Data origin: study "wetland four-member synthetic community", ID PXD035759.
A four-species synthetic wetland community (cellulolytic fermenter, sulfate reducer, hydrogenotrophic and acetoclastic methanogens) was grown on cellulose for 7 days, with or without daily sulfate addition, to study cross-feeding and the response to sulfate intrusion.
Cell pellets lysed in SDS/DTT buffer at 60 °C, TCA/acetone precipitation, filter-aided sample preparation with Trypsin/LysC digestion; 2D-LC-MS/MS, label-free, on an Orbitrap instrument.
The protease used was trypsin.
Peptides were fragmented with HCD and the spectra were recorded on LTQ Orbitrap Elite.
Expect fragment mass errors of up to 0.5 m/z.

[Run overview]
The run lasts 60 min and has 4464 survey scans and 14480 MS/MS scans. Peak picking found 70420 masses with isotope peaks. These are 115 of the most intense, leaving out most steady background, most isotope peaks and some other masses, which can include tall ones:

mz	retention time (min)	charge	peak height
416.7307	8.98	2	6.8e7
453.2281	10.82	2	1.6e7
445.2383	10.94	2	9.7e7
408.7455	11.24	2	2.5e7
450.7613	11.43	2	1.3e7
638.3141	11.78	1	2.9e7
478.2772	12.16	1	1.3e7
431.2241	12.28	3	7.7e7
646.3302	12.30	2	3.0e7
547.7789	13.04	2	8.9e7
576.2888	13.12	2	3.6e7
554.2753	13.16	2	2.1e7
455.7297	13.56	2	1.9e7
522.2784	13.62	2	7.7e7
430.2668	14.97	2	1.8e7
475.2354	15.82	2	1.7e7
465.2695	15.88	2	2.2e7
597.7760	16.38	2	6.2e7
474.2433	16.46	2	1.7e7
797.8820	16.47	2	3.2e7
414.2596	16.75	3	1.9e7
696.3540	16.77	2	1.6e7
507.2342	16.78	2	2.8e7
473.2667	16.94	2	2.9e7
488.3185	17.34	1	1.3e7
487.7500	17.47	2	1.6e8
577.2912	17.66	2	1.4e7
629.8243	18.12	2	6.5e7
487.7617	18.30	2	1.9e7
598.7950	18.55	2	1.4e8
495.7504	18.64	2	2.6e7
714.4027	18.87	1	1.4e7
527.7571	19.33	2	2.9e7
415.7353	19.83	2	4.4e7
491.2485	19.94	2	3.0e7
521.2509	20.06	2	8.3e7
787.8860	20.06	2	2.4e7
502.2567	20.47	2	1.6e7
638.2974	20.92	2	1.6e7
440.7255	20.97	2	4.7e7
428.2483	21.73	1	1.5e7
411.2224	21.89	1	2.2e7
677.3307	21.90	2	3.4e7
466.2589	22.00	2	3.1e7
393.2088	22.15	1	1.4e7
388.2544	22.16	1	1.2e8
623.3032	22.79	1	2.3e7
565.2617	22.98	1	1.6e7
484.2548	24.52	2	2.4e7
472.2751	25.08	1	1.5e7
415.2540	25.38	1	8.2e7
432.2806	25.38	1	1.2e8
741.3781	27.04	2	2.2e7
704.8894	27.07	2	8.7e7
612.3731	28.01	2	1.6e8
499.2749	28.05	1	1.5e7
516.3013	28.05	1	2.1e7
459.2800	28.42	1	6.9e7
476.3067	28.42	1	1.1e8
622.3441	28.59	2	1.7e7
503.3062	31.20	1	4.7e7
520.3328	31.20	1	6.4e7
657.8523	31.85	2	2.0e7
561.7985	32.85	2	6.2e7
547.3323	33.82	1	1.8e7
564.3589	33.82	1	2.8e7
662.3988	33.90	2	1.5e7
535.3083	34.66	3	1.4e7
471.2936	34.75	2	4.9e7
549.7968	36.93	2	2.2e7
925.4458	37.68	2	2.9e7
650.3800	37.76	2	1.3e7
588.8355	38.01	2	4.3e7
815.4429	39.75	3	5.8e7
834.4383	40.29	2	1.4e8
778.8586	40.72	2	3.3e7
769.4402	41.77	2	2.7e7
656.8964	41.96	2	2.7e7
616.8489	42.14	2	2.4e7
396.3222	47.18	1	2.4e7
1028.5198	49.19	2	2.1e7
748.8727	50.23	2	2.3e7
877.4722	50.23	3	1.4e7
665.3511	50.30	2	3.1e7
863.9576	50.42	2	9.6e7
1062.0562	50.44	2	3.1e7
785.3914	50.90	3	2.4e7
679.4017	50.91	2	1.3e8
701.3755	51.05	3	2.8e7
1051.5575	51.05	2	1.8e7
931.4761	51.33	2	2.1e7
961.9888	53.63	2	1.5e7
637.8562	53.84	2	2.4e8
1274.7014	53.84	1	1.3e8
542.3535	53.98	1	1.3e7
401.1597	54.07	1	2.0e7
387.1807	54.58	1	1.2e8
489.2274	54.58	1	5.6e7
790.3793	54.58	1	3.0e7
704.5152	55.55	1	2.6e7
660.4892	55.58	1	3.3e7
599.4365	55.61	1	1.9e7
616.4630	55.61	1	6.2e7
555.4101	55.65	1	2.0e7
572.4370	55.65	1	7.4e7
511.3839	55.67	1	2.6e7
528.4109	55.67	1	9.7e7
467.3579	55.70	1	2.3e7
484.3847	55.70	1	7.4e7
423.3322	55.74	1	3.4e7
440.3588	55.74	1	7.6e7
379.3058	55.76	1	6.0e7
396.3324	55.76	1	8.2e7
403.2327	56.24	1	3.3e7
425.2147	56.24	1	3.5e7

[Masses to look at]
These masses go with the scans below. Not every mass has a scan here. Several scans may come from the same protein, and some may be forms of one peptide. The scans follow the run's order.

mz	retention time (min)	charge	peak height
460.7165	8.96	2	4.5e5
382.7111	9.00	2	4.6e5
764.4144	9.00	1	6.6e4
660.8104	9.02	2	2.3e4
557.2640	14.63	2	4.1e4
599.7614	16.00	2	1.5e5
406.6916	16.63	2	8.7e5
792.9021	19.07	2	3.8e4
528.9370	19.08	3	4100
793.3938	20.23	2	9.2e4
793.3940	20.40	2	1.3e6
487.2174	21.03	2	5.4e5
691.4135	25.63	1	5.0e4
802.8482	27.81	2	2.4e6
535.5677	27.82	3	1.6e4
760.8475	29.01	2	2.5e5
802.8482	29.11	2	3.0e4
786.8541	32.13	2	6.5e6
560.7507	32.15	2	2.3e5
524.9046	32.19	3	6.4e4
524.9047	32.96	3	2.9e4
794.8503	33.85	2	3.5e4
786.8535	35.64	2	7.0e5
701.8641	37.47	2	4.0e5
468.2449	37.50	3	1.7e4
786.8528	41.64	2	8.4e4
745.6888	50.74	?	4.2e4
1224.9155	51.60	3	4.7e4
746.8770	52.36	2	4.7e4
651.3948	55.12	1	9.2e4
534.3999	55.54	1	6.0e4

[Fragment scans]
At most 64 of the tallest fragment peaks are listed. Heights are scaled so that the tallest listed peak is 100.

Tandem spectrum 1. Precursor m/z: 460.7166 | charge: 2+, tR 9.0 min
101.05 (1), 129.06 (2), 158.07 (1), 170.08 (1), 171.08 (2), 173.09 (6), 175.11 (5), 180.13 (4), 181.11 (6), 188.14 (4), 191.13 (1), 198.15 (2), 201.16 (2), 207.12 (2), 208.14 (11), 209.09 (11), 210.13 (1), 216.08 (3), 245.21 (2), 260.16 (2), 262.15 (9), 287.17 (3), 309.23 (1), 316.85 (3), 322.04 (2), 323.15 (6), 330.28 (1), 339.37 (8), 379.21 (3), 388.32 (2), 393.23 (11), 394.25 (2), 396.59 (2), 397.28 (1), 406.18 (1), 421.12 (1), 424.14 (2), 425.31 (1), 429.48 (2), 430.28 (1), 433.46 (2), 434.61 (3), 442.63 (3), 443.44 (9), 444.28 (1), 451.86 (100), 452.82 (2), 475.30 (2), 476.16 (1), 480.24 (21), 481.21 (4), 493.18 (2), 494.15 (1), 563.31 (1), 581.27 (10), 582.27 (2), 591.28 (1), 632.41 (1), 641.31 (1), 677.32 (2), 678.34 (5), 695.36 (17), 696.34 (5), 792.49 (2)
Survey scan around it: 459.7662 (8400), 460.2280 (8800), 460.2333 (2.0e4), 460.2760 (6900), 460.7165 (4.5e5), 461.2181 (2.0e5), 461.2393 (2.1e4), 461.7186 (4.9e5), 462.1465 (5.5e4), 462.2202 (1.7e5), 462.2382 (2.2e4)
Labelled peaks: 451.86 -> precursor-H2O++, 480.24 -> y4, 695.36 -> y6, 393.23 -> y3, 209.09 -> b2-NH3, 208.14 -> b2-H2O, 581.27 -> y5, 262.15 -> y2, 323.15 -> b3-NH3, 175.11 -> y1, 696.34 -> y6 13C, 678.34 -> y6-NH3, 481.21 -> y4 13C, 677.32 -> y6-H2O, 582.27 -> y5 13C, 245.21 -> y2-NH3, 394.25 -> y3 13C
Top hit: QPNTSMSR
Confidence: high, 99%
From: Endoglucanase F (celCCF, P37698)

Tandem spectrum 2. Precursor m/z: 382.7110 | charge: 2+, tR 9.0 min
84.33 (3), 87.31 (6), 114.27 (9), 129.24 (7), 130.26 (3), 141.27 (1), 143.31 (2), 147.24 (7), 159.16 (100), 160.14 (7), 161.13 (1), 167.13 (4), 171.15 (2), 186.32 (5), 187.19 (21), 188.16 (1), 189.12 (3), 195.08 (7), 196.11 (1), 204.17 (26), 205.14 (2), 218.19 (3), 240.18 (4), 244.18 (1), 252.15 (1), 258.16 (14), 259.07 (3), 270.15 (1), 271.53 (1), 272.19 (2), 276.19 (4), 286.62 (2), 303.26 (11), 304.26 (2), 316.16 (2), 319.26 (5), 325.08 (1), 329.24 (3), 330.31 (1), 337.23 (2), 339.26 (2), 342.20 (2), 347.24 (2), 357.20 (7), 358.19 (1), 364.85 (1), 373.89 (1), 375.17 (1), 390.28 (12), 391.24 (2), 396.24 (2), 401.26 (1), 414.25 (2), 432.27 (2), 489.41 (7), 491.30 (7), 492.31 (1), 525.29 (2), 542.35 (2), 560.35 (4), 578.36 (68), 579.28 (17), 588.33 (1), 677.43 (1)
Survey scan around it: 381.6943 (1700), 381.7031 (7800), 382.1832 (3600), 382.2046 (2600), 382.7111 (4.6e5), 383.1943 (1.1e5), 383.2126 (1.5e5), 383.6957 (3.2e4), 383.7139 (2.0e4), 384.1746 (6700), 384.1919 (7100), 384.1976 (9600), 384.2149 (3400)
Labelled peaks: 159.16 -> a2, 578.36 -> y6, 204.17 -> y2, 187.19 -> b2, 579.28 -> y6 13C, 390.28 -> y4, 303.26 -> y3, 129.24 -> y1-H2O, 357.20 -> b4-H2O, 147.24 -> y1, 491.30 -> y5, 560.35 -> y6-H2O, 347.24 -> a4, 391.24 -> y4 13C, 492.31 -> y5 13C, 358.19 -> b4-H2O 13C
Top hit: SVSTSVGK
Confidence: high, 99%
From: Endoglucanase F (celCCF, P37698)

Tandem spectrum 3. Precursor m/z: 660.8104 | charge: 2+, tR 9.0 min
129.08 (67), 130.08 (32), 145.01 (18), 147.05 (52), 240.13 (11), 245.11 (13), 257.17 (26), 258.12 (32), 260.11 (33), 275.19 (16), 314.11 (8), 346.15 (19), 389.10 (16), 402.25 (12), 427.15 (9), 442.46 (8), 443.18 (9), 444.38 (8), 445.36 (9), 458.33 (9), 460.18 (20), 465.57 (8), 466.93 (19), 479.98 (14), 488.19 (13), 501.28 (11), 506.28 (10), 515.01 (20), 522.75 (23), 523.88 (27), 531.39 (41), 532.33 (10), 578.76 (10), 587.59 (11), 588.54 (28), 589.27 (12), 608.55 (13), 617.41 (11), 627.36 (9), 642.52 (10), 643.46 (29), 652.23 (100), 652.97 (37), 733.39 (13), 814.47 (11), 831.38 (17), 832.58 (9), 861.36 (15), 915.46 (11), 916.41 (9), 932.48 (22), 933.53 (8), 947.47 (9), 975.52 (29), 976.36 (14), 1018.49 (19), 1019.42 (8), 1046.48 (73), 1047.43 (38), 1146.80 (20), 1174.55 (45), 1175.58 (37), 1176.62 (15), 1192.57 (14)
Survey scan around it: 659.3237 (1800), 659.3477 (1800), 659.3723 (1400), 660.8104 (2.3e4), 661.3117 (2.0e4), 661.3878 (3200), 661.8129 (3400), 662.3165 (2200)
Labelled peaks: 652.23 -> precursor-H2O++, 1046.48 -> b10, 129.08 -> y1-H2O, 147.05 -> y1, 1174.55 -> b11, 531.39 -> y9++, 1047.43 -> b10 13C, 1175.58 -> b11 13C, 260.11 -> b3, 258.12 -> y2-NH3, 975.52 -> b9, 257.17 -> y2-H2O, 932.48 -> y8, 460.18 -> y4, 346.15 -> y3, 466.93 -> y8++, 145.01 -> b2, 831.38 -> y7, 389.10 -> b4, 275.19 -> y2, 861.36 -> b8, 976.36 -> b9 13C, 733.39 -> b7, 814.47 -> y7-NH3, 617.41 -> y11++, 915.46 -> y8-NH3, 832.58 -> y7 13C, 443.18 -> y4-NH3, 933.53 -> y8 13C
Top hit: SGDETSRQNAQK
Confidence: high, 99%
From: Endoglucanase F (celCCF, P37698)

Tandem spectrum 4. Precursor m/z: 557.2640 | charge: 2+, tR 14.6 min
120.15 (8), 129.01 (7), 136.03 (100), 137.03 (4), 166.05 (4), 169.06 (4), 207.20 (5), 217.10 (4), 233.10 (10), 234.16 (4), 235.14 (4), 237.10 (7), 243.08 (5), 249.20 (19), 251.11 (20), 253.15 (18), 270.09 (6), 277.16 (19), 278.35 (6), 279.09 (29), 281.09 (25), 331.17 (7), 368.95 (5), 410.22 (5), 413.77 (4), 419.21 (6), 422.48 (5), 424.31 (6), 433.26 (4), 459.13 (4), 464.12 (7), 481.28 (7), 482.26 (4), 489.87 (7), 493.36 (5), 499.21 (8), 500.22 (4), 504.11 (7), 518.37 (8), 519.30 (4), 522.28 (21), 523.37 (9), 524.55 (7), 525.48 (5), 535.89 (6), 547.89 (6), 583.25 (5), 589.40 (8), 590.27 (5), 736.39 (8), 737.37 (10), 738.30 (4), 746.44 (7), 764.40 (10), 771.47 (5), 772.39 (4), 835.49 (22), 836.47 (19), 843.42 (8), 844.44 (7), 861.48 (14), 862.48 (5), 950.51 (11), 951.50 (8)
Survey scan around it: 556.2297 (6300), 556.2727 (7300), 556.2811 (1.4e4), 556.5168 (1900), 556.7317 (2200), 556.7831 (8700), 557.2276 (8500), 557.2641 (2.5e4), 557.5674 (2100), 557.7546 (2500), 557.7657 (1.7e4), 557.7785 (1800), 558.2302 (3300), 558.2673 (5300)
Labelled peaks: 279.09 -> b2, 835.49 -> y8, 522.28 -> y5, 251.11 -> a2, 253.15 -> y2, 861.48 -> b8, 950.51 -> y9, 764.40 -> y7, 523.37 -> y5 13C, 951.50 -> y9 13C, 843.42 -> b8-H2O, 746.44 -> y7-H2O, 464.12 -> b4, 862.48 -> b8 13C
Top hit: YDANKPATYA
Confidence: high, 99%
From: Endoglucanase F (celCCF, P37698)

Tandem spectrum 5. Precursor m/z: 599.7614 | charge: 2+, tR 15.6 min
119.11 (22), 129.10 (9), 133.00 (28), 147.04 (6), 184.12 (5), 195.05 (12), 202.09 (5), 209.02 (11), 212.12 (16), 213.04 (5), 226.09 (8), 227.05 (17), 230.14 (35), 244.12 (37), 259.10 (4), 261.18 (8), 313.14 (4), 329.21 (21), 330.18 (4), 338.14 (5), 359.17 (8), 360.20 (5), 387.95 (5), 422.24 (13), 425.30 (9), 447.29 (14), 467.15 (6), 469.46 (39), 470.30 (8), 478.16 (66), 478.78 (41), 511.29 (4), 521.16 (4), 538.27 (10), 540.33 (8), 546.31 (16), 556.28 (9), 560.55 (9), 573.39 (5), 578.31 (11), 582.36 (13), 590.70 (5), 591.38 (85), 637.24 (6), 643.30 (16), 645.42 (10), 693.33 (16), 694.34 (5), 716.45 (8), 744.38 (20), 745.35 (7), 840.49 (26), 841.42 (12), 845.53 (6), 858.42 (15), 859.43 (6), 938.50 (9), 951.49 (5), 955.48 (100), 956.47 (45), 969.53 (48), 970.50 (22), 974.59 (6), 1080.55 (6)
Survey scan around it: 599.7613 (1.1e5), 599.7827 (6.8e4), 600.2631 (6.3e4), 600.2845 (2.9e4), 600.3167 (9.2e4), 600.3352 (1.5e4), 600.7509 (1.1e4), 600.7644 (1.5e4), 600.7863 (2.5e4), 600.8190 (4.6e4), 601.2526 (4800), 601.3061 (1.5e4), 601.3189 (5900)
Labelled peaks: 955.48 -> y8, 478.16 -> y8++, 956.47 -> y8 13C, 469.46 -> y8-H2O++, 244.12 -> b2, 840.49 -> y7-H2O, 744.38 -> y6, 227.05 -> b2-NH3, 643.30 -> y5 or b6, 858.42 -> y7, 538.27 -> b5-H2O or y4-H2O, 556.28 -> y4 or b5, 938.50 -> y8-NH3, 425.30 -> y3, 226.09 -> b2-H2O, 745.35 -> y6 13C, 859.43 -> y7 13C, 338.14 -> y2, 590.70 -> precursor-H2O++, 313.14 -> a3
Top hit: DQPNTSMSRY
Confidence: high, 99%
From: Endoglucanase F (celCCF, P37698)

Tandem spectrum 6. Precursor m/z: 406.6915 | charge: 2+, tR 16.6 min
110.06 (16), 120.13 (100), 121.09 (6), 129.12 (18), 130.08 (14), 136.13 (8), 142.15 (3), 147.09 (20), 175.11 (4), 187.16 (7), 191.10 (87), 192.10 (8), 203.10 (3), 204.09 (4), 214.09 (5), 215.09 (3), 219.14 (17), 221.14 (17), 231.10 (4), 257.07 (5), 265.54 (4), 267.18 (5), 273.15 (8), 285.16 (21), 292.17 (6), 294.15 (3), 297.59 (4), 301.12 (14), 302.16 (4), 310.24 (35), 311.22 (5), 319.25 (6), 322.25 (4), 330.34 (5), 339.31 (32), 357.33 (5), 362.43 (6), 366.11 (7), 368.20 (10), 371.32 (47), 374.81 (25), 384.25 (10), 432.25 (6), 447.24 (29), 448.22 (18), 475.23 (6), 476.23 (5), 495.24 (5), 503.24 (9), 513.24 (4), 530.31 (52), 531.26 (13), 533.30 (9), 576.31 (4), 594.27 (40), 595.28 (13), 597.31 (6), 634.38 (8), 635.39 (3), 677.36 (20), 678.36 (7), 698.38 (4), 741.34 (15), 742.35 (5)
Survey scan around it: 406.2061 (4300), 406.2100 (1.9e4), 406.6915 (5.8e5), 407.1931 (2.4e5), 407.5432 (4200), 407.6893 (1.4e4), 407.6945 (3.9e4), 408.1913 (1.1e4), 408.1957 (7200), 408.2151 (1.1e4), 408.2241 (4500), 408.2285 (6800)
Labelled peaks: no ion series assigned
Top hit: no confident match

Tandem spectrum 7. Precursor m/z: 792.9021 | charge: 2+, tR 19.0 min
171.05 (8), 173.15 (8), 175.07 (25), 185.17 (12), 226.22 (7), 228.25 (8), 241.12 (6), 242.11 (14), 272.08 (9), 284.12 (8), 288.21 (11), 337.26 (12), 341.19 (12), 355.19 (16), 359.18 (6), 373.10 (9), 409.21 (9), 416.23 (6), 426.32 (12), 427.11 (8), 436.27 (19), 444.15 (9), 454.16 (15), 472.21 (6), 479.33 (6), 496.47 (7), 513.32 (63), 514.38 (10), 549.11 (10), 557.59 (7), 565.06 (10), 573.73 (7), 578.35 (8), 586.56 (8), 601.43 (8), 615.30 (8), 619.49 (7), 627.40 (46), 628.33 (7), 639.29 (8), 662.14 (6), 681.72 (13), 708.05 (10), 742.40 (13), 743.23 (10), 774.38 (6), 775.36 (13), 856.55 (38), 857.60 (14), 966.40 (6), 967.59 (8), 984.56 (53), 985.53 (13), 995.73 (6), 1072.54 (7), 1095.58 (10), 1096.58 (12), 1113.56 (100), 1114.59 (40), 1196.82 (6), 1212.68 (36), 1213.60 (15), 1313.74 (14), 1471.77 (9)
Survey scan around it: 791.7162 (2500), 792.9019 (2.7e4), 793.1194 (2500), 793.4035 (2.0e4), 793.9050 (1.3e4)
Labelled peaks: 1113.56 -> y9, 513.32 -> y4, 984.56 -> y8, 627.40 -> y5, 1114.59 -> y9 13C, 856.55 -> y7, 1212.68 -> y10, 175.07 -> y1, 355.19 -> b4-H2O, 454.16 -> b5-H2O, 1213.60 -> y10 13C, 857.60 -> y7 13C, 1313.74 -> y11, 985.53 -> y8 13C, 742.40 -> y6, 1096.58 -> y9-NH3, 288.21 -> y2, 514.38 -> y4 13C, 708.05 -> y12++, 1095.58 -> y9-H2O, 272.08 -> b3, 373.10 -> b4, 1471.77 -> y13, 601.43 -> b6, 171.05 -> b2, 628.33 -> y5 13C, 557.59 -> y9++, 1072.54 -> b10, 496.47 -> y4-NH3, 416.23 -> y3, 472.21 -> b5, 966.40 -> y8-H2O
Top hit: IGTTVEQNDNPQIR
Confidence: high, 99%
From: Large ribosomal subunit protein uL30 (rpmD, B8I7Z7)

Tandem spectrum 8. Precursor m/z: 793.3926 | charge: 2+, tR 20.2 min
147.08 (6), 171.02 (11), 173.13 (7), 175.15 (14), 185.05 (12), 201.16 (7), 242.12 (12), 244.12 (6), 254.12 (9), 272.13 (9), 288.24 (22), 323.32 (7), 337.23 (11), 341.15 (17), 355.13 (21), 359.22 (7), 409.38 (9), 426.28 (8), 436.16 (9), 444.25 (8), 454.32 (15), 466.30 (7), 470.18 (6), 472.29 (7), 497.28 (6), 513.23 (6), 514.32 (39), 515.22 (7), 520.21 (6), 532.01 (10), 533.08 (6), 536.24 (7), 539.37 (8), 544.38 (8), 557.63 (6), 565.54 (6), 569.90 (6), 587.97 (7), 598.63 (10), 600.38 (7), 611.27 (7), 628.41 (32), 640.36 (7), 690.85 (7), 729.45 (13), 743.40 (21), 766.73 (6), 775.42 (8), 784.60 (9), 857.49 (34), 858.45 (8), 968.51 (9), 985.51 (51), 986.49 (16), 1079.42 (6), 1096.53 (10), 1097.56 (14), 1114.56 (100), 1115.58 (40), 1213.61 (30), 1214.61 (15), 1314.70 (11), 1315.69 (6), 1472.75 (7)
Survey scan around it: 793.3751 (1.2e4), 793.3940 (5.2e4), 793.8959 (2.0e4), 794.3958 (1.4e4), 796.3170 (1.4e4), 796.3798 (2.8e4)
Against scan 7, this peptide measures about 0.98 Da heavier. Shared peaks include that scan's b2, b3, b5, y1 and y2.
Labelled peaks: 1114.56 -> y9, 985.51 -> y8, 1115.58 -> y9 13C, 514.32 -> y4, 857.49 -> y7, 628.41 -> y5, 1213.61 -> y10, 288.24 -> y2, 743.40 -> y6, 355.13 -> b4-H2O, 986.49 -> y8 13C, 1214.61 -> y10 13C, 454.32 -> b5-H2O, 1097.56 -> y9-NH3, 175.15 -> y1, 729.45 -> b7, 1314.70 -> y11, 171.02 -> b2, 1096.53 -> y9-H2O, 784.60 -> precursor-H2O++, 968.51 -> y8-NH3, 254.12 -> b3-H2O, 272.13 -> b3, 444.25 -> a5, 858.45 -> y7 13C, 515.22 -> y4 13C, 611.27 -> y5-NH3, 1472.75 -> y13, 472.29 -> b5, 1315.69 -> y11 13C, 497.28 -> y4-NH3, 244.12 -> a3
Top hit: IGTTVEQNDNPQ[Deamidated]IR
Confidence: fairly high, 95%
From: Large ribosomal subunit protein uL30 (rpmD, B8I7Z7)

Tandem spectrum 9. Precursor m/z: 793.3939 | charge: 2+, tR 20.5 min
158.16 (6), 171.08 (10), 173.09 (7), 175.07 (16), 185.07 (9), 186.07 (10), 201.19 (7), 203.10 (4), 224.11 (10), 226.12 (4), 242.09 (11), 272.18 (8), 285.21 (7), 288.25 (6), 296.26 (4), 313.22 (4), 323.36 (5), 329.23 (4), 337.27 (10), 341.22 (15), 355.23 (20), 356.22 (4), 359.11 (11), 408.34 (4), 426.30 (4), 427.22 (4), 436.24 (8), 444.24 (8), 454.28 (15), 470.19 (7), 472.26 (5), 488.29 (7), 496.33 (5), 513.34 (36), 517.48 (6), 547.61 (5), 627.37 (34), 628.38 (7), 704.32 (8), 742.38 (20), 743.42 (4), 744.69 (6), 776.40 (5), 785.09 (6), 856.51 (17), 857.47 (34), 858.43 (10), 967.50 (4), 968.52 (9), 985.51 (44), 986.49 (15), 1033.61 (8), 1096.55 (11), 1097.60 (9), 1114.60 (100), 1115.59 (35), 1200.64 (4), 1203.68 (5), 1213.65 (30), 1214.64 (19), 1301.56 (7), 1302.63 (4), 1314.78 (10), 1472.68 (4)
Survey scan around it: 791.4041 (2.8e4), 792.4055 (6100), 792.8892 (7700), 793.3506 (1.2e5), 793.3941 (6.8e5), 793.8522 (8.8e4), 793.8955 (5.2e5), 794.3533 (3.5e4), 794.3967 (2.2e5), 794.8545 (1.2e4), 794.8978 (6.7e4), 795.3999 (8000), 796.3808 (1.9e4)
The same precursor as scan 8 and at about the same time. A modification may sit on another residue here, which would move the fragments between the two sites. Shared peaks include that scan's y1, y2, y7, y8, y9, y10, y11 and y13.
Labelled peaks: 1114.60 -> y9, 985.51 -> y8, 513.34 -> y4, 1115.59 -> y9 13C, 627.37 -> y5, 857.47 -> y7, 1213.65 -> y10, 355.23 -> b4-H2O, 742.38 -> y6, 1214.64 -> y10 13C, 175.07 -> y1, 986.49 -> y8 13C, 454.28 -> b5-H2O, 1096.55 -> y9-H2O, 1314.78 -> y11, 171.08 -> b2, 858.43 -> y7 13C, 1097.60 -> y9-H2O 13C, 968.52 -> y8-NH3, 272.18 -> b3, 444.24 -> a5, 628.38 -> y5 13C, 288.25 -> y2, 158.16 -> y1-NH3, 496.33 -> y4-NH3, 472.26 -> b5, 743.42 -> y6 13C, 1472.68 -> y13, 967.50 -> y8-H2O
Top hit: IGTTVEQN[Deamidated]DNPQIR
Confidence: low, 55%
Runners-up: IGTTVEQ[Deamidated]NDNPQIR (very low, 25%); IGTTVEQNDN[Deamidated]PQIR (very low, 15%)
From: Large ribosomal subunit protein uL30 (rpmD, B8I7Z7)

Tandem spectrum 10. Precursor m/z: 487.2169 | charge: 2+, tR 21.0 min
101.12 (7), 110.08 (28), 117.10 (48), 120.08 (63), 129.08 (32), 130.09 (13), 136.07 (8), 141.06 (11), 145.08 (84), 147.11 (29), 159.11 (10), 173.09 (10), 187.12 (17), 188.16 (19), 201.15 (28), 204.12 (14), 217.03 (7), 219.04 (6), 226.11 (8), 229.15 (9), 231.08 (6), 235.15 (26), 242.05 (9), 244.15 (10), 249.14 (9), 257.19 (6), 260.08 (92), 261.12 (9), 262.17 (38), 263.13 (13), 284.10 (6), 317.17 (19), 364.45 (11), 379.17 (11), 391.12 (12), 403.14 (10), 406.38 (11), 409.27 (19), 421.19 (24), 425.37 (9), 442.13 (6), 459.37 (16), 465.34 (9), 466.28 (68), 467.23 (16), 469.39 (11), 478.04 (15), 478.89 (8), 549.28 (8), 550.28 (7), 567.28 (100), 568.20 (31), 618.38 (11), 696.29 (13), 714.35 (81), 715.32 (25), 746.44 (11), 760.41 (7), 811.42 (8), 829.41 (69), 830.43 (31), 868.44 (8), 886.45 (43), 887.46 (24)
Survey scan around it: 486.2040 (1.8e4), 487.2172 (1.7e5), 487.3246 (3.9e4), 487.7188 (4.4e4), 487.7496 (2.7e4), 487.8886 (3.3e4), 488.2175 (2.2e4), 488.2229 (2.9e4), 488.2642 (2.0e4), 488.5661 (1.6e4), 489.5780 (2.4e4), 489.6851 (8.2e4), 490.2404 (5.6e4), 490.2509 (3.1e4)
Labelled peaks: 567.28 -> y5, 260.08 -> b3, 145.08 -> b2, 714.35 -> y6, 829.41 -> y7, 466.28 -> y4, 120.08 -> imm(F), 117.10 -> a2, 886.45 -> y8, 262.17 -> y2, 129.08 -> y1-H2O, 830.43 -> y7 13C, 568.20 -> y5 13C, 147.11 -> y1, 715.32 -> y6 13C, 887.46 -> y8 13C, 409.27 -> y3, 467.23 -> y4 13C, 379.17 -> a4, 244.15 -> y2-H2O, 242.05 -> b3-H2O, 868.44 -> y8-H2O, 811.42 -> y7-H2O, 549.28 -> y5-H2O, 284.10 -> y5++
Top hit: SGDFTGFDK
Confidence: high, 99%
From: Endoglucanase F (celCCF, P37698)

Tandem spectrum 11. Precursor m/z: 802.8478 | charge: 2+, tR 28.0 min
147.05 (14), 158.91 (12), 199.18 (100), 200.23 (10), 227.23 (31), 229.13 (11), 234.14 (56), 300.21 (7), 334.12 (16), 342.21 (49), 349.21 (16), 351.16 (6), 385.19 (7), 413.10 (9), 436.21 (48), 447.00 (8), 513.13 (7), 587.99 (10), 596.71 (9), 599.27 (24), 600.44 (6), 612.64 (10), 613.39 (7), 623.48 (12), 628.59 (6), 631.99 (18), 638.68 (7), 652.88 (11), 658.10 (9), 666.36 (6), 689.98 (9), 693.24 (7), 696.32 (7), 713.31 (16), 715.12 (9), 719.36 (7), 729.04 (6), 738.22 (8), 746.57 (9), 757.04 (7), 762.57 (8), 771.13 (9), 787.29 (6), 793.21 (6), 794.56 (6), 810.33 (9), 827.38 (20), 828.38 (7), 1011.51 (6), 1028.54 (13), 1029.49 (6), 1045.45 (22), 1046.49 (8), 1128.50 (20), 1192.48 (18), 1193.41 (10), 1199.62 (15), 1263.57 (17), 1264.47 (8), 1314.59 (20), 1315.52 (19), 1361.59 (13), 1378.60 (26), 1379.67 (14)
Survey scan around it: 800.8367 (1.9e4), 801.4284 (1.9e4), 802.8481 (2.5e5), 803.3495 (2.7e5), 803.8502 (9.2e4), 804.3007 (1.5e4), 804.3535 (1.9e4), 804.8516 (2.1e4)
Labelled peaks: 199.18 -> a2, 234.14 -> y2, 342.21 -> b3, 436.21 -> y4, 227.23 -> b2, 1378.60 -> y11, 599.27 -> y5, 1045.45 -> y8, 827.38 -> y7, 1192.48 -> y9, 1263.57 -> y10, 713.31 -> y6, 349.21 -> y3, 147.05 -> y1, 1379.67 -> y11 13C, 1361.59 -> y11-NH3, 623.48 -> y10-H2O++, 1193.41 -> y9 13C, 746.57 -> y12++, 596.71 -> y9++, 810.33 -> y7-NH3, 689.98 -> y11++, 1046.49 -> y8 13C, 1264.47 -> y10 13C, 828.38 -> y7 13C, 385.19 -> a4, 696.32 -> y6-NH3, 600.44 -> y5 13C
Top hit: LLDAM[Oxidation]W[Dioxidation]NNYSDSK
Confidence: fairly high, 90%
From: Endoglucanase F (celCCF, P37698)

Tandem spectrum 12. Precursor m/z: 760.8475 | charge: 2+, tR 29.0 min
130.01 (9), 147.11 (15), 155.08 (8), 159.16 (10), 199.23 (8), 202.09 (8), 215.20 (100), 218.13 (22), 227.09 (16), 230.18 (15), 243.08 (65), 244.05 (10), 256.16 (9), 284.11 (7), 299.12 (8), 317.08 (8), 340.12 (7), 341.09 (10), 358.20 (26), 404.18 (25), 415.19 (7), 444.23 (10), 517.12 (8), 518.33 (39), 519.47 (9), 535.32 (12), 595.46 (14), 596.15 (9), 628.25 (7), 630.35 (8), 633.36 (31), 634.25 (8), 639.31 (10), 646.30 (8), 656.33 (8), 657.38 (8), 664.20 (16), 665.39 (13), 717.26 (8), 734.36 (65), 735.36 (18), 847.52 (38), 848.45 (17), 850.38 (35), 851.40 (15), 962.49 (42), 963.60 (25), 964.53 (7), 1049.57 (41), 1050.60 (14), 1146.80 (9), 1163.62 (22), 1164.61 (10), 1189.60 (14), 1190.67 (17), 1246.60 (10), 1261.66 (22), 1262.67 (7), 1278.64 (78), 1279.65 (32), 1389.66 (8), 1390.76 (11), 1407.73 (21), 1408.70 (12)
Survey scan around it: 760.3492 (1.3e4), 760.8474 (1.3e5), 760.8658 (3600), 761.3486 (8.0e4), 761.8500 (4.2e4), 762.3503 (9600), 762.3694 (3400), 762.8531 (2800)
Labelled peaks: 215.20 -> a2, 1278.64 -> y11, 734.36 -> y6, 243.08 -> b2, 962.49 -> y8, 1049.57 -> y9, 518.33 -> y4, 847.52 -> y7, 1279.65 -> y11 13C, 633.36 -> y5, 358.20 -> b3, 963.60 -> y8 13C, 404.18 -> y3, 1261.66 -> y11-NH3, 218.13 -> y2, 1163.62 -> y10, 1407.73 -> y12, 735.36 -> y6 13C, 848.45 -> y7 13C, 147.11 -> y1, 1050.60 -> y9 13C, 1408.70 -> y12 13C, 159.16 -> imm(W), 1164.61 -> y10 13C, 444.23 -> a4, 519.47 -> y4 13C, 656.33 -> b6-H2O, 634.25 -> y5 13C, 1389.66 -> y12-H2O, 646.30 -> a6, 717.26 -> y6-NH3, 415.19 -> y7-H2O++, 1262.67 -> y11-NH3 13C, 340.12 -> b3-H2O
Top hit: IEDNSDLTDNWAK
Confidence: high, 99%
From: Dipeptidylpeptidase IV N-terminal domain-containing protein (Ccel_2212, B8I4Q0)

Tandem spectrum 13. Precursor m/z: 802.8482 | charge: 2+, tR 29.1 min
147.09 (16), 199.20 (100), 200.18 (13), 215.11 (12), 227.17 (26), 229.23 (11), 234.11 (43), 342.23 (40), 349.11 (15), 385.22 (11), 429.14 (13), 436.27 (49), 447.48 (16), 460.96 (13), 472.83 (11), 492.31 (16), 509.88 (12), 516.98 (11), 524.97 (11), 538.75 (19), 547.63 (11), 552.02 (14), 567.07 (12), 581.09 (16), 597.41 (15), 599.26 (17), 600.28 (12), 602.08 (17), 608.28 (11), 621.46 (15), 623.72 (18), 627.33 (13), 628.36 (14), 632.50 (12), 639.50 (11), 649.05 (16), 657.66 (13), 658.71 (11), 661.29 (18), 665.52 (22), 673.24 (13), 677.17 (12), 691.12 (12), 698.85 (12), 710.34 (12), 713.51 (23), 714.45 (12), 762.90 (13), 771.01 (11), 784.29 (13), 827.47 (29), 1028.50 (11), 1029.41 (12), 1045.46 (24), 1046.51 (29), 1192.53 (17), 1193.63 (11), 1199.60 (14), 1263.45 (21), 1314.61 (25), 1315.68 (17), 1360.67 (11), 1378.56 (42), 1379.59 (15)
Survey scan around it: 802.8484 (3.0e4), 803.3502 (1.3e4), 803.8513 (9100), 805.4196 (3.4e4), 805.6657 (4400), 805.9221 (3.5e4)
Same precursor as scan 11. Shared peaks include scan 11's y3, y4, y5, y7, y8, y9, y10 and y11.
Labelled peaks: 199.20 -> a2, 436.27 -> y4, 234.11 -> y2, 1378.56 -> y11, 342.23 -> b3, 827.47 -> y7, 227.17 -> b2, 1045.46 -> y8, 1263.45 -> y10, 599.26 -> y5, 1192.53 -> y9, 147.09 -> y1, 349.11 -> y3, 1379.59 -> y11 13C, 632.50 -> y10++, 385.22 -> a4, 1193.63 -> y9 13C
Top hit: LLDAM[Oxidation]W[Dioxidation]NNYSDSK
Confidence: fairly high, 90%
From: Endoglucanase F (celCCF, P37698)

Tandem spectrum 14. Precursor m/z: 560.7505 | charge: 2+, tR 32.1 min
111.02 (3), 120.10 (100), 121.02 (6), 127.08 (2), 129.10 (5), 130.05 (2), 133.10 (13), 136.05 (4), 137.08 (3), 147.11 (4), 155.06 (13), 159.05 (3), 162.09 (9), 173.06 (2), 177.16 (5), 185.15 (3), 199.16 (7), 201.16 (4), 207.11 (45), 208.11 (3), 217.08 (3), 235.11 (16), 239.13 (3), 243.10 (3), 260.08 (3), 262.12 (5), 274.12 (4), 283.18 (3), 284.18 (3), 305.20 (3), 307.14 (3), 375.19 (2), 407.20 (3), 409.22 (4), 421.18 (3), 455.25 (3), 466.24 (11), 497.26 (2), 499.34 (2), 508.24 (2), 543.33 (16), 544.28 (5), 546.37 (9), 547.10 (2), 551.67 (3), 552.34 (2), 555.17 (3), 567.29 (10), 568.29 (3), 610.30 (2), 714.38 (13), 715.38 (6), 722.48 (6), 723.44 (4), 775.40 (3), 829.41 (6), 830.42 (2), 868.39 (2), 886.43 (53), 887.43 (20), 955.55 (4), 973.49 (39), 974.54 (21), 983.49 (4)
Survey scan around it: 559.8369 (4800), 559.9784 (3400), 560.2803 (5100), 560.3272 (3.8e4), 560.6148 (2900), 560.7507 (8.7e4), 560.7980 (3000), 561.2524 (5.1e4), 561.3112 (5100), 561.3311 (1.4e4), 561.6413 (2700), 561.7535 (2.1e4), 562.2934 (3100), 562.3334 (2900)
Against scan 10, this peptide measures about 147.07 Da heavier. Shared peaks include scan 10's y2, y3, y4, y5, y5++, y6, y7 and y8. Moved by the same mass: that scan's b3 to 407.20 (b4 here).
Labelled peaks: 886.43 -> y8, 207.11 -> a2, 973.49 -> y9, 974.54 -> y9 13C, 887.43 -> y8 13C, 235.11 -> b2, 714.38 -> y6, 466.24 -> y4, 567.29 -> y5, 715.38 -> y6 13C, 829.41 -> y7, 262.12 -> y2, 129.10 -> y1-H2O, 147.11 -> y1, 409.22 -> y3, 274.12 -> b3-H2O, 284.18 -> y5++, 407.20 -> b4, 568.29 -> y5 13C, 217.08 -> b2-H2O, 830.42 -> y7 13C, 868.39 -> y8-H2O
Top hit: FSGDFTGFDK
Confidence: high, 99%
From: Endoglucanase F (celCCF, P37698)

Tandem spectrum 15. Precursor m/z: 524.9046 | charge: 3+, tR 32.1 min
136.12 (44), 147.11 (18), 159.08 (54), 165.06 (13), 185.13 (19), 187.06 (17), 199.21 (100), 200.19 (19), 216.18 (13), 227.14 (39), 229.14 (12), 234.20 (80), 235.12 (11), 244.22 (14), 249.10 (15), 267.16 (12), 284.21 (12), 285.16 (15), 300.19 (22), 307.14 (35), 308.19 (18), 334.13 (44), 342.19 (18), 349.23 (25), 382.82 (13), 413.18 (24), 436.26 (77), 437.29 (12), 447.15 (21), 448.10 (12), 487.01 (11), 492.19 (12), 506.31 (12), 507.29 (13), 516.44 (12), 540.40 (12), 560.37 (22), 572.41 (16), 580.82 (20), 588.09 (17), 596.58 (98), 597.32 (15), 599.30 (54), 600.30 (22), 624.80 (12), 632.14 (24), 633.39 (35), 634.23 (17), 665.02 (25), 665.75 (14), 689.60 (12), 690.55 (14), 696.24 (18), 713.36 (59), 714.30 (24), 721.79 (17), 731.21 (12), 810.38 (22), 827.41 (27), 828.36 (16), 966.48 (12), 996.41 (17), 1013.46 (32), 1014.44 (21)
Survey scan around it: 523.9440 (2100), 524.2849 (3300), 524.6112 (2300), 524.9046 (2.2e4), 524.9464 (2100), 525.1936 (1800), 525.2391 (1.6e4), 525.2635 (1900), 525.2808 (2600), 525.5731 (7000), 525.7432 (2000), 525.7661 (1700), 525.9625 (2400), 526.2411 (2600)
Compared with scan 11, the neutral mass is about 31.99 Da lighter. Shared peaks include that scan's b3, y1, y2, y3, y4, y5, y6 and y7. Moved by the same mass, divided by the ion's charge: that scan's y8 to 1013.46, y9++ to 580.82.
Labelled peaks: 199.21 -> a2, 234.20 -> y2, 436.26 -> y4, 713.36 -> y6, 599.30 -> y5, 159.08 -> imm(W), 136.12 -> imm(Y), 227.14 -> b2, 1013.46 -> y8, 827.41 -> y7, 349.23 -> y3, 714.30 -> y6 13C, 300.19 -> y5++, 600.30 -> y5 13C, 810.38 -> y7-NH3, 560.37 -> b5, 1014.44 -> y8 13C, 580.82 -> y9++, 342.19 -> b3, 147.11 -> y1, 996.41 -> y8-NH3, 828.36 -> y7 13C, 216.18 -> y2-H2O, 507.29 -> y8++, 437.29 -> y4 13C
Top hit: LLDAM[Oxidation]WNNYSDSK
Confidence: high, 99%
From: Endoglucanase F (celCCF, P37698)

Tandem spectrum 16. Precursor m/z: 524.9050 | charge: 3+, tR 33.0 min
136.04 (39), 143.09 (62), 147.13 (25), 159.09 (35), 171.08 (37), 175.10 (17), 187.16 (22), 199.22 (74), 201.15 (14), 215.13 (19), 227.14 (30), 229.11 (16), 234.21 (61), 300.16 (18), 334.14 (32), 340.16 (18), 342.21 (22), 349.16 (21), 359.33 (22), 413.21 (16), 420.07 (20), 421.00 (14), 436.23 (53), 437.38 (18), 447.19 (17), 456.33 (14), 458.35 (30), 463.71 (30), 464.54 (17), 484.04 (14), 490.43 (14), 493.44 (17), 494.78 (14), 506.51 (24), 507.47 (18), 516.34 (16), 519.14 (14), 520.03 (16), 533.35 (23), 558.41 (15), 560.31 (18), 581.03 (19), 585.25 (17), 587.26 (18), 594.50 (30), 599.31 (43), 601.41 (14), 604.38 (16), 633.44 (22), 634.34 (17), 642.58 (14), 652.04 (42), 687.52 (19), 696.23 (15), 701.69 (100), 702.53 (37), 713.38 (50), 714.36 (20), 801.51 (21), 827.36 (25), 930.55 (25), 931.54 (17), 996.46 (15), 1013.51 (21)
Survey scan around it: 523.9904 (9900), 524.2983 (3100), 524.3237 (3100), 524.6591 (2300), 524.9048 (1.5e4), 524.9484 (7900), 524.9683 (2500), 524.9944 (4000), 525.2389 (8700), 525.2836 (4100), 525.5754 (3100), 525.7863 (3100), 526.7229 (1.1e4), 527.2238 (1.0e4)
Same precursor as scan 15. Recurring here: scan 15's y3, y4, y5, y5++, y6, y7, y8 and y9++.
Labelled peaks: 199.22 -> a2, 234.21 -> y2, 436.23 -> y4, 713.38 -> y6, 599.31 -> y5, 136.04 -> imm(Y), 159.09 -> imm(W), 227.14 -> b2, 147.13 -> y1, 827.36 -> y7, 342.21 -> b3, 349.16 -> y3, 1013.51 -> y8, 714.36 -> y6 13C, 581.03 -> y9++, 560.31 -> b5, 437.38 -> y4 13C, 300.16 -> y5++, 175.10 -> y3++, 413.21 -> b4, 996.46 -> y8-NH3, 519.14 -> precursor-H2O+++
Top hit: LLDAM[Oxidation]WNNYSDSK
Confidence: high, 99%
From: Endoglucanase F (celCCF, P37698)

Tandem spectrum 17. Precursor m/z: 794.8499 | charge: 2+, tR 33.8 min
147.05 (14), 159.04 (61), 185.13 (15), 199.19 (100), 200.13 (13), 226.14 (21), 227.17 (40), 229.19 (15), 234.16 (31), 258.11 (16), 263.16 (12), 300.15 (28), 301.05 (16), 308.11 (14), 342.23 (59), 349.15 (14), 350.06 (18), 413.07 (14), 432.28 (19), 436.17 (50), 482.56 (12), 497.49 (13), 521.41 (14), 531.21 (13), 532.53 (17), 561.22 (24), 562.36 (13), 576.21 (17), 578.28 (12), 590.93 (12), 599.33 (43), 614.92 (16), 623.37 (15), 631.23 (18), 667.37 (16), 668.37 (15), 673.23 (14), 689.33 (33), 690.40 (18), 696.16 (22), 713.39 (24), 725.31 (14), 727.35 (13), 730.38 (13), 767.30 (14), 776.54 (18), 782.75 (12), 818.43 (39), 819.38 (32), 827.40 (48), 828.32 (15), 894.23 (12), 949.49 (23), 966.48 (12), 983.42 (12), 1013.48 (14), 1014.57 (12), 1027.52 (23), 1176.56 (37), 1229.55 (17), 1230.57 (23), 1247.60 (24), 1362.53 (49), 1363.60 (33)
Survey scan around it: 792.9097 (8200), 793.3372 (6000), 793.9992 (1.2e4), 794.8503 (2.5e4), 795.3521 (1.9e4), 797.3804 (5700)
Compared with scan 11, this peptide measures about 16.00 Da lighter. Recurring here: that scan's b3, y1, y2, y3, y4, y5, y6 and y7. Moved by the same mass: that scan's y9 to 1176.56, y10 to 1247.60, y11 to 1362.53.
Labelled peaks: 199.19 -> a2, 159.04 -> imm(W), 342.23 -> b3, 436.17 -> y4, 1362.53 -> y11, 827.40 -> y7, 599.33 -> y5, 227.17 -> b2, 1176.56 -> y9, 1363.60 -> y11 13C, 234.16 -> y2, 713.39 -> y6, 1247.60 -> y10, 1229.55 -> y10-H2O, 576.21 -> b5, 828.32 -> y7 13C, 1013.48 -> y8, 147.05 -> y1, 349.15 -> y3
Top hit: LLDAM[Dioxidation]WNNYSDSK
Confidence: medium, 75%
Runners-up: LLDAMW[Dioxidation]NNYSDSK (very low, 15%)
From: Endoglucanase F (celCCF, P37698)

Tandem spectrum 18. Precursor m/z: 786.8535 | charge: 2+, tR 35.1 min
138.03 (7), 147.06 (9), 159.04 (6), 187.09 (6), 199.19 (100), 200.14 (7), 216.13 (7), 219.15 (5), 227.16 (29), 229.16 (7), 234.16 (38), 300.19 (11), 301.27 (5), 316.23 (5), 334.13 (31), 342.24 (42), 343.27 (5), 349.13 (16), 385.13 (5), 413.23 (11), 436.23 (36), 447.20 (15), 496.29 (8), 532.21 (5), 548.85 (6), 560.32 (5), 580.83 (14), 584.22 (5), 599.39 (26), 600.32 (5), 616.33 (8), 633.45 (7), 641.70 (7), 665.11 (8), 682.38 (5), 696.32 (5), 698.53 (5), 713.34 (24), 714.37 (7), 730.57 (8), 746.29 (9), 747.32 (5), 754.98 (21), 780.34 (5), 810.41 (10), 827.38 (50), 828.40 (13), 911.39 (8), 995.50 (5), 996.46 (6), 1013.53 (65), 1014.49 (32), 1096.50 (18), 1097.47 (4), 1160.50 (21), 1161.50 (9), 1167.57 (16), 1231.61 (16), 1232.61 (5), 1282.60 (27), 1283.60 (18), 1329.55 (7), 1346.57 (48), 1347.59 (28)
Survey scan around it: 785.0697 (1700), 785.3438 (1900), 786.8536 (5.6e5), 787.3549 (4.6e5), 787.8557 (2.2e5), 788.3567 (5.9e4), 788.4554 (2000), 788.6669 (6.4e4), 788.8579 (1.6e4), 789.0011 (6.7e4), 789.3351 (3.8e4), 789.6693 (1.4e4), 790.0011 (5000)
Same neutral mass as scan 15, at another charge, but 3 min later. Recurring here: scan 15's y2, y3, y4, y5, y6, y7, y8 and y9++.
Labelled peaks: 199.19 -> a2, 1013.53 -> y8, 827.38 -> y7, 1346.57 -> y11, 342.24 -> b3, 234.16 -> y2, 436.23 -> y4, 1014.49 -> y8 13C, 227.16 -> b2, 1347.59 -> y11 13C, 599.39 -> y5, 713.34 -> y6, 1160.50 -> y9, 349.13 -> y3, 1231.61 -> y10, 580.83 -> y9++, 828.40 -> y7 13C, 413.23 -> b4, 810.41 -> y7-NH3, 147.06 -> y1, 1161.50 -> y9 13C, 746.29 -> b6, 730.57 -> y12++, 616.33 -> y10++, 714.37 -> y6 13C, 1329.55 -> y11-NH3, 216.13 -> y2-H2O, 996.46 -> y8-NH3, 159.04 -> imm(W), 747.32 -> b6 13C, 696.32 -> y6-NH3, 600.32 -> y5 13C, 560.32 -> b5, 1232.61 -> y10 13C, 995.50 -> y8-H2O
Top hit: LLDAM[Oxidation]WNNYSDSK
Confidence: high, 99%
From: Endoglucanase F (celCCF, P37698)

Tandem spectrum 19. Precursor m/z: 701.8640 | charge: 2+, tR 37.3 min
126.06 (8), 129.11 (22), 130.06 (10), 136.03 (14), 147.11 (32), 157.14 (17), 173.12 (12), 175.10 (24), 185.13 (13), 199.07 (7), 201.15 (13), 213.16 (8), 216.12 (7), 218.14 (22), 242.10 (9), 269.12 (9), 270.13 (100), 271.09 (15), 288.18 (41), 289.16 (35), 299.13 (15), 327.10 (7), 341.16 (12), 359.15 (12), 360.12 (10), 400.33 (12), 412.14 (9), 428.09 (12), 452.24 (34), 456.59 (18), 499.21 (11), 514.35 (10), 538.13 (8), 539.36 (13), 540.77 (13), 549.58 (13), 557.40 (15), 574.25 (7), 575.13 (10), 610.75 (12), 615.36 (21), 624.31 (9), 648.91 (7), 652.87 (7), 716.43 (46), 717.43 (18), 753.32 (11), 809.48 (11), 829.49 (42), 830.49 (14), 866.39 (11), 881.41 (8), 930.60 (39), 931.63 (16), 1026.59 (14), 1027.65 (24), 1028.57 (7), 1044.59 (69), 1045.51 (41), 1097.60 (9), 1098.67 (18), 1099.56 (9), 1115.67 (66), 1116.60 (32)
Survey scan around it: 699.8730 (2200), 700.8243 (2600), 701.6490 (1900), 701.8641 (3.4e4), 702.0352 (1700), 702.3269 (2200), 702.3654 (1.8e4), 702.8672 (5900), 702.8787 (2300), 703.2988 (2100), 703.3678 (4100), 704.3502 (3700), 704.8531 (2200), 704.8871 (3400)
Labelled peaks: 270.13 -> b3-H2O, 1044.59 -> y9, 1115.67 -> y10, 716.43 -> y6, 829.49 -> y7, 1045.51 -> y9 13C, 288.18 -> b3, 930.60 -> y8, 452.24 -> y4, 1116.60 -> y10 13C, 147.11 -> y1 or a2, 175.10 -> b2, 218.14 -> y2, 129.11 -> y1-H2O, 615.36 -> y5, 717.43 -> y6 13C, 157.14 -> b2-H2O, 931.63 -> y8 13C, 1026.59 -> y9-H2O, 830.49 -> y7 13C, 136.03 -> imm(Y), 201.15 -> y2-NH3, 359.15 -> b4, 341.16 -> b4-H2O, 1097.60 -> y10-H2O or b10-NH3, 574.25 -> b6
Top hit: SSLANTLTYYAAK
Confidence: high, 99%
From: Endoglucanase F (celCCF, P37698)

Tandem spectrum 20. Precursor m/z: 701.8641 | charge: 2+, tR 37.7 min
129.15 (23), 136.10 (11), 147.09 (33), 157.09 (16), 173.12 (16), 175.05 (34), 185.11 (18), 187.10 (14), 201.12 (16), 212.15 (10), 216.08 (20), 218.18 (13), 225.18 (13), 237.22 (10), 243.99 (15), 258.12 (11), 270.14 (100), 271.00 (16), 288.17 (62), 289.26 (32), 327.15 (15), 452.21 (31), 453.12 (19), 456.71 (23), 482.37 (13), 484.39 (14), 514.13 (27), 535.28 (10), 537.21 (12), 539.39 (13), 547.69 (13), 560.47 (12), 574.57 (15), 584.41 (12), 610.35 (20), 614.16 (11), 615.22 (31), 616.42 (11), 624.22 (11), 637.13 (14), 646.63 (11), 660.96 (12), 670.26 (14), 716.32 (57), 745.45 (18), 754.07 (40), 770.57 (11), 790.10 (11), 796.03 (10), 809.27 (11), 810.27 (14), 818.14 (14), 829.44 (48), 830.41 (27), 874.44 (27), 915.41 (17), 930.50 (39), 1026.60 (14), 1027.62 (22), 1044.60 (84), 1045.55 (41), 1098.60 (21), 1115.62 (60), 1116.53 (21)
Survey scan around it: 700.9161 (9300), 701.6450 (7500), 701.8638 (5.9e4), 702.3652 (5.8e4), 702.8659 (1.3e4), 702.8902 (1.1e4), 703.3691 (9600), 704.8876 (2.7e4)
Same precursor as scan 19 and at about the same time. Shared peaks include that scan's y2, y4, y5, y6, y7, y8, y9 and y10.
Labelled peaks: 270.14 -> b3-H2O, 1044.60 -> y9, 288.17 -> b3, 1115.62 -> y10, 716.32 -> y6, 829.44 -> y7, 1045.55 -> y9 13C, 930.50 -> y8, 175.05 -> b2, 147.09 -> y1 or a2, 615.22 -> y5, 452.21 -> y4, 830.41 -> y7 13C, 129.15 -> y1-H2O, 1116.53 -> y10 13C, 201.12 -> y2-NH3, 157.09 -> b2-H2O, 670.26 -> b7-NH3, 218.18 -> y2, 136.10 -> imm(Y)
Top hit: SSLANTLTYYAAK
Confidence: high, 99%
From: Endoglucanase F (celCCF, P37698)

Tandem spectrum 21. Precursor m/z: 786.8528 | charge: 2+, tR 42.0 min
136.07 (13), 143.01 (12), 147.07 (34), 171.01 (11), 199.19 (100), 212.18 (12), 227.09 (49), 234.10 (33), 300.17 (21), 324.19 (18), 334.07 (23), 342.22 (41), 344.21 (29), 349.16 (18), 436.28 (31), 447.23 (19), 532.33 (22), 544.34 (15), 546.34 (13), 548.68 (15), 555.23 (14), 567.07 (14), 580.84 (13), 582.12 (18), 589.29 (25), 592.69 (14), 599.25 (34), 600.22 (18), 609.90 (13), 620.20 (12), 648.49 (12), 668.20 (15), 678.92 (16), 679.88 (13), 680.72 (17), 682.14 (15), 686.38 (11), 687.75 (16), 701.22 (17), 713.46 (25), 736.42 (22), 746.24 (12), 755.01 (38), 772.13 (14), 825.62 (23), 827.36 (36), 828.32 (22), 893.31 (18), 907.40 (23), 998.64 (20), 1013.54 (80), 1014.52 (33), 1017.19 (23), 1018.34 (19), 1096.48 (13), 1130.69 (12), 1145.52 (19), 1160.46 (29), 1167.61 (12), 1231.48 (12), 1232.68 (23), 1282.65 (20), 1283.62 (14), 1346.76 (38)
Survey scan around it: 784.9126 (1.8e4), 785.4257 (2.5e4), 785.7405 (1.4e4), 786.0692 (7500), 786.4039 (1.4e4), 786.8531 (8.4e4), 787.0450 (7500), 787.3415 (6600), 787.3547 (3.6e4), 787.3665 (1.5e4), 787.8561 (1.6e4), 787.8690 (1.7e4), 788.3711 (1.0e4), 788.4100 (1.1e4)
The same neutral mass as scan 15, at another charge, but 10 min later. Recurring here: scan 15's y2, y3, y4, y5, y6, y7, y8 and y9++.
Labelled peaks: 199.19 -> a2, 1013.54 -> y8, 227.09 -> b2, 342.22 -> b3, 1346.76 -> y11, 827.36 -> y7, 599.25 -> y5, 147.07 -> y1, 234.10 -> y2, 1014.52 -> y8 13C, 436.28 -> y4, 1160.46 -> y9, 713.46 -> y6, 532.33 -> a5, 828.32 -> y7 13C, 349.16 -> y3, 324.19 -> b3-H2O, 600.22 -> y5 13C, 136.07 -> imm(Y), 580.84 -> y9++, 746.24 -> b6, 1231.48 -> y10
Top hit: LLDAM[Oxidation]WNNYSDSK
Confidence: high, 99%
From: Endoglucanase F (celCCF, P37698)

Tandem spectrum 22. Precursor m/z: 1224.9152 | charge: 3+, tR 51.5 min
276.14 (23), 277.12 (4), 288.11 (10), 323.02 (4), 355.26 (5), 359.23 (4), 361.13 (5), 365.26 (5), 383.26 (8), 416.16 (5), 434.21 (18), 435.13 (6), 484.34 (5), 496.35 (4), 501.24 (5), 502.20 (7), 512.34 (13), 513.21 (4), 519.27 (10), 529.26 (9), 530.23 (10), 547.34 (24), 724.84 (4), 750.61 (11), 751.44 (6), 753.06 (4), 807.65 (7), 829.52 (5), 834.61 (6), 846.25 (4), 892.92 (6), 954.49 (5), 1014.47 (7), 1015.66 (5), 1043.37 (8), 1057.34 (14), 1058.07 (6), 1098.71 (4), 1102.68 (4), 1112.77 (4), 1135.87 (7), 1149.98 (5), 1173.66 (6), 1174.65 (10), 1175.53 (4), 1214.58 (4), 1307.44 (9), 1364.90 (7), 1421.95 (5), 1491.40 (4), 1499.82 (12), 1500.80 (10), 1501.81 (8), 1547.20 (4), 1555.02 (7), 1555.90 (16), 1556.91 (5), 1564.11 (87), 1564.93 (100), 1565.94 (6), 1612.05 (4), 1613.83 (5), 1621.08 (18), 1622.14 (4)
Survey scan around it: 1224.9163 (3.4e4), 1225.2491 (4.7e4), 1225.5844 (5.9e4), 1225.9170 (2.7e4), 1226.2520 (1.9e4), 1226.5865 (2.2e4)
Labelled peaks: 1564.11 -> y28++, 547.34 -> b5, 434.21 -> b4, 1057.34 -> y19++, 1499.82 -> y14, 750.61 -> y14++, 1500.80 -> y14 13C, 288.11 -> b3-H2O, 519.27 -> a5, 530.23 -> b5-NH3, 529.26 -> b5-H2O, 1307.44 -> y23++, 383.26 -> y3, 1364.90 -> y24++, 807.65 -> y15++, 1173.66 -> y11, 435.13 -> b4 13C, 365.26 -> y3-H2O, 416.16 -> b4-H2O, 1613.83 -> y15, 1098.71 -> y10-H2O, 496.35 -> y4
Top hit: GTFQIPSTIDWEGQPDTWNPTQGYTGNANLHVK
Confidence: fairly high, 90%
From: Endoglucanase F (celCCF, P37698)

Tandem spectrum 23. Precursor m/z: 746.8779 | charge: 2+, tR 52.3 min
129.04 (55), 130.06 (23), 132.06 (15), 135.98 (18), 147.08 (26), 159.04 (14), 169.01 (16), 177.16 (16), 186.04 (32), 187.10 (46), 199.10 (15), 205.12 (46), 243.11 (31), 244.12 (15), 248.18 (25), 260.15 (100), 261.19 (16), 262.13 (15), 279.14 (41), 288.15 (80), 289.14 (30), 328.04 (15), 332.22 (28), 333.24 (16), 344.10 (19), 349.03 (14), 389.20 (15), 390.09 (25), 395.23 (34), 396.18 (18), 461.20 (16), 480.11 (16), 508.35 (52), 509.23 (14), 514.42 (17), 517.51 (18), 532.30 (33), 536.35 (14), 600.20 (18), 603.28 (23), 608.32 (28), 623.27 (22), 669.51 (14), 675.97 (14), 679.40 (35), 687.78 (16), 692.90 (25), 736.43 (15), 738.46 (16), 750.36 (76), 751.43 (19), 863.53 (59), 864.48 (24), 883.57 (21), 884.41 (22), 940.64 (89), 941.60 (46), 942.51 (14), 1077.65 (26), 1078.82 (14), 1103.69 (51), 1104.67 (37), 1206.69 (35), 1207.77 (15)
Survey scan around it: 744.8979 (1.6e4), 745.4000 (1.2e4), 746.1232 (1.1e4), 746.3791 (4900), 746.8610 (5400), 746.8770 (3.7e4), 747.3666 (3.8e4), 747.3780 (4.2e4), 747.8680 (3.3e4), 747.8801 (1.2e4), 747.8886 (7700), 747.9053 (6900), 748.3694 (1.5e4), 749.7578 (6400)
Labelled peaks: 940.64 -> y8, 129.04 -> y1-H2O, 508.35 -> y4, 1103.69 -> y9, 187.10 -> b2-H2O, 205.12 -> b2, 941.60 -> y8 13C, 1104.67 -> y9 13C, 395.23 -> y3, 147.08 -> y1, 248.18 -> y2, 390.09 -> b4, 623.27 -> y5, 883.57 -> y7, 135.98 -> imm(Y), 177.16 -> a2, 736.43 -> y6, 262.13 -> b3, 509.23 -> y4 13C, 536.35 -> b5-NH3
Top hit: FGGQYGFLDLFTK
Confidence: high, 99%
From: Endoglucanase F (celCCF, P37698)

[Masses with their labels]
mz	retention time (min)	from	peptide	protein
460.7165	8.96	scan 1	QPNTSMSR	celCCF
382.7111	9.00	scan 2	SVSTSVGK	celCCF
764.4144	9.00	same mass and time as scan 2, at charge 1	SVSTSVGK	celCCF
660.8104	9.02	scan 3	SGDETSRQNAQK	celCCF
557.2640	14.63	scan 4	YDANKPATYA	celCCF
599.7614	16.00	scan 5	DQPNTSMSRY	celCCF
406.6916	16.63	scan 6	unassigned	-
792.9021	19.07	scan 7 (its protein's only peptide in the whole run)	IGTTVEQNDNPQIR	rpmD (rests on one peptide)
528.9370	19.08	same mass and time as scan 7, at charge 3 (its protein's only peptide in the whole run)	IGTTVEQNDNPQIR	rpmD (rests on one peptide)
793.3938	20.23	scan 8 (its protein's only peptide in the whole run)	IGTTVEQNDNPQ[Deamidated]IR	rpmD (rests on one peptide)
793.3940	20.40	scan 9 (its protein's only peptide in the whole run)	IGTTVEQN[Deamidated]DNPQIR (site uncertain)	rpmD (rests on one peptide)
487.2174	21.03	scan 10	SGDFTGFDK	celCCF
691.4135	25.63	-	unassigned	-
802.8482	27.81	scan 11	LLDAM[Oxidation]W[Dioxidation]NNYSDSK	celCCF
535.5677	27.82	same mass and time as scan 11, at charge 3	LLDAM[Oxidation]W[Dioxidation]NNYSDSK	celCCF
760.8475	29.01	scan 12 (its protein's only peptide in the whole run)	IEDNSDLTDNWAK	Dipeptidylpeptidase IV N-terminal domain-containing protein (B8I4Q0) (rests on one peptide)
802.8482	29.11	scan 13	LLDAM[Oxidation]W[Dioxidation]NNYSDSK	celCCF
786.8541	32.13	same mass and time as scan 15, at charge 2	LLDAM[Oxidation]WNNYSDSK	celCCF
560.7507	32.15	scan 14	FSGDFTGFDK	celCCF
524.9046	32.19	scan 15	LLDAM[Oxidation]WNNYSDSK	celCCF
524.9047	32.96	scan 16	LLDAM[Oxidation]WNNYSDSK	celCCF
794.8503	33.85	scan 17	LLDAM[Dioxidation]WNNYSDSK (site uncertain)	celCCF
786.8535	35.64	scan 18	LLDAM[Oxidation]WNNYSDSK	celCCF
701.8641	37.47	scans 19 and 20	SSLANTLTYYAAK	celCCF
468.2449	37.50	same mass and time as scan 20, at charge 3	SSLANTLTYYAAK	celCCF
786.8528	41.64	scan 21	LLDAM[Oxidation]WNNYSDSK	celCCF
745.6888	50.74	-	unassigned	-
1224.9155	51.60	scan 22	GTFQIPSTIDWEGQPDTWNPTQGYTGNANLHVK	celCCF
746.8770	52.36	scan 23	FGGQYGFLDLFTK	celCCF
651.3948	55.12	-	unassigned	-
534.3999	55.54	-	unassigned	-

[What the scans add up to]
- Scans 1, 2, 3, 4, 5, 10, 11, 13, 14, 15, 16, 17, 18, 19, 20, 21, 22 and 23: 11 peptides of Endoglucanase F (celCCF, P37698). These scans cover residues 99-108, 123-141, 231-243, 281-288, 484-516 and 528-565 of its 722 residues.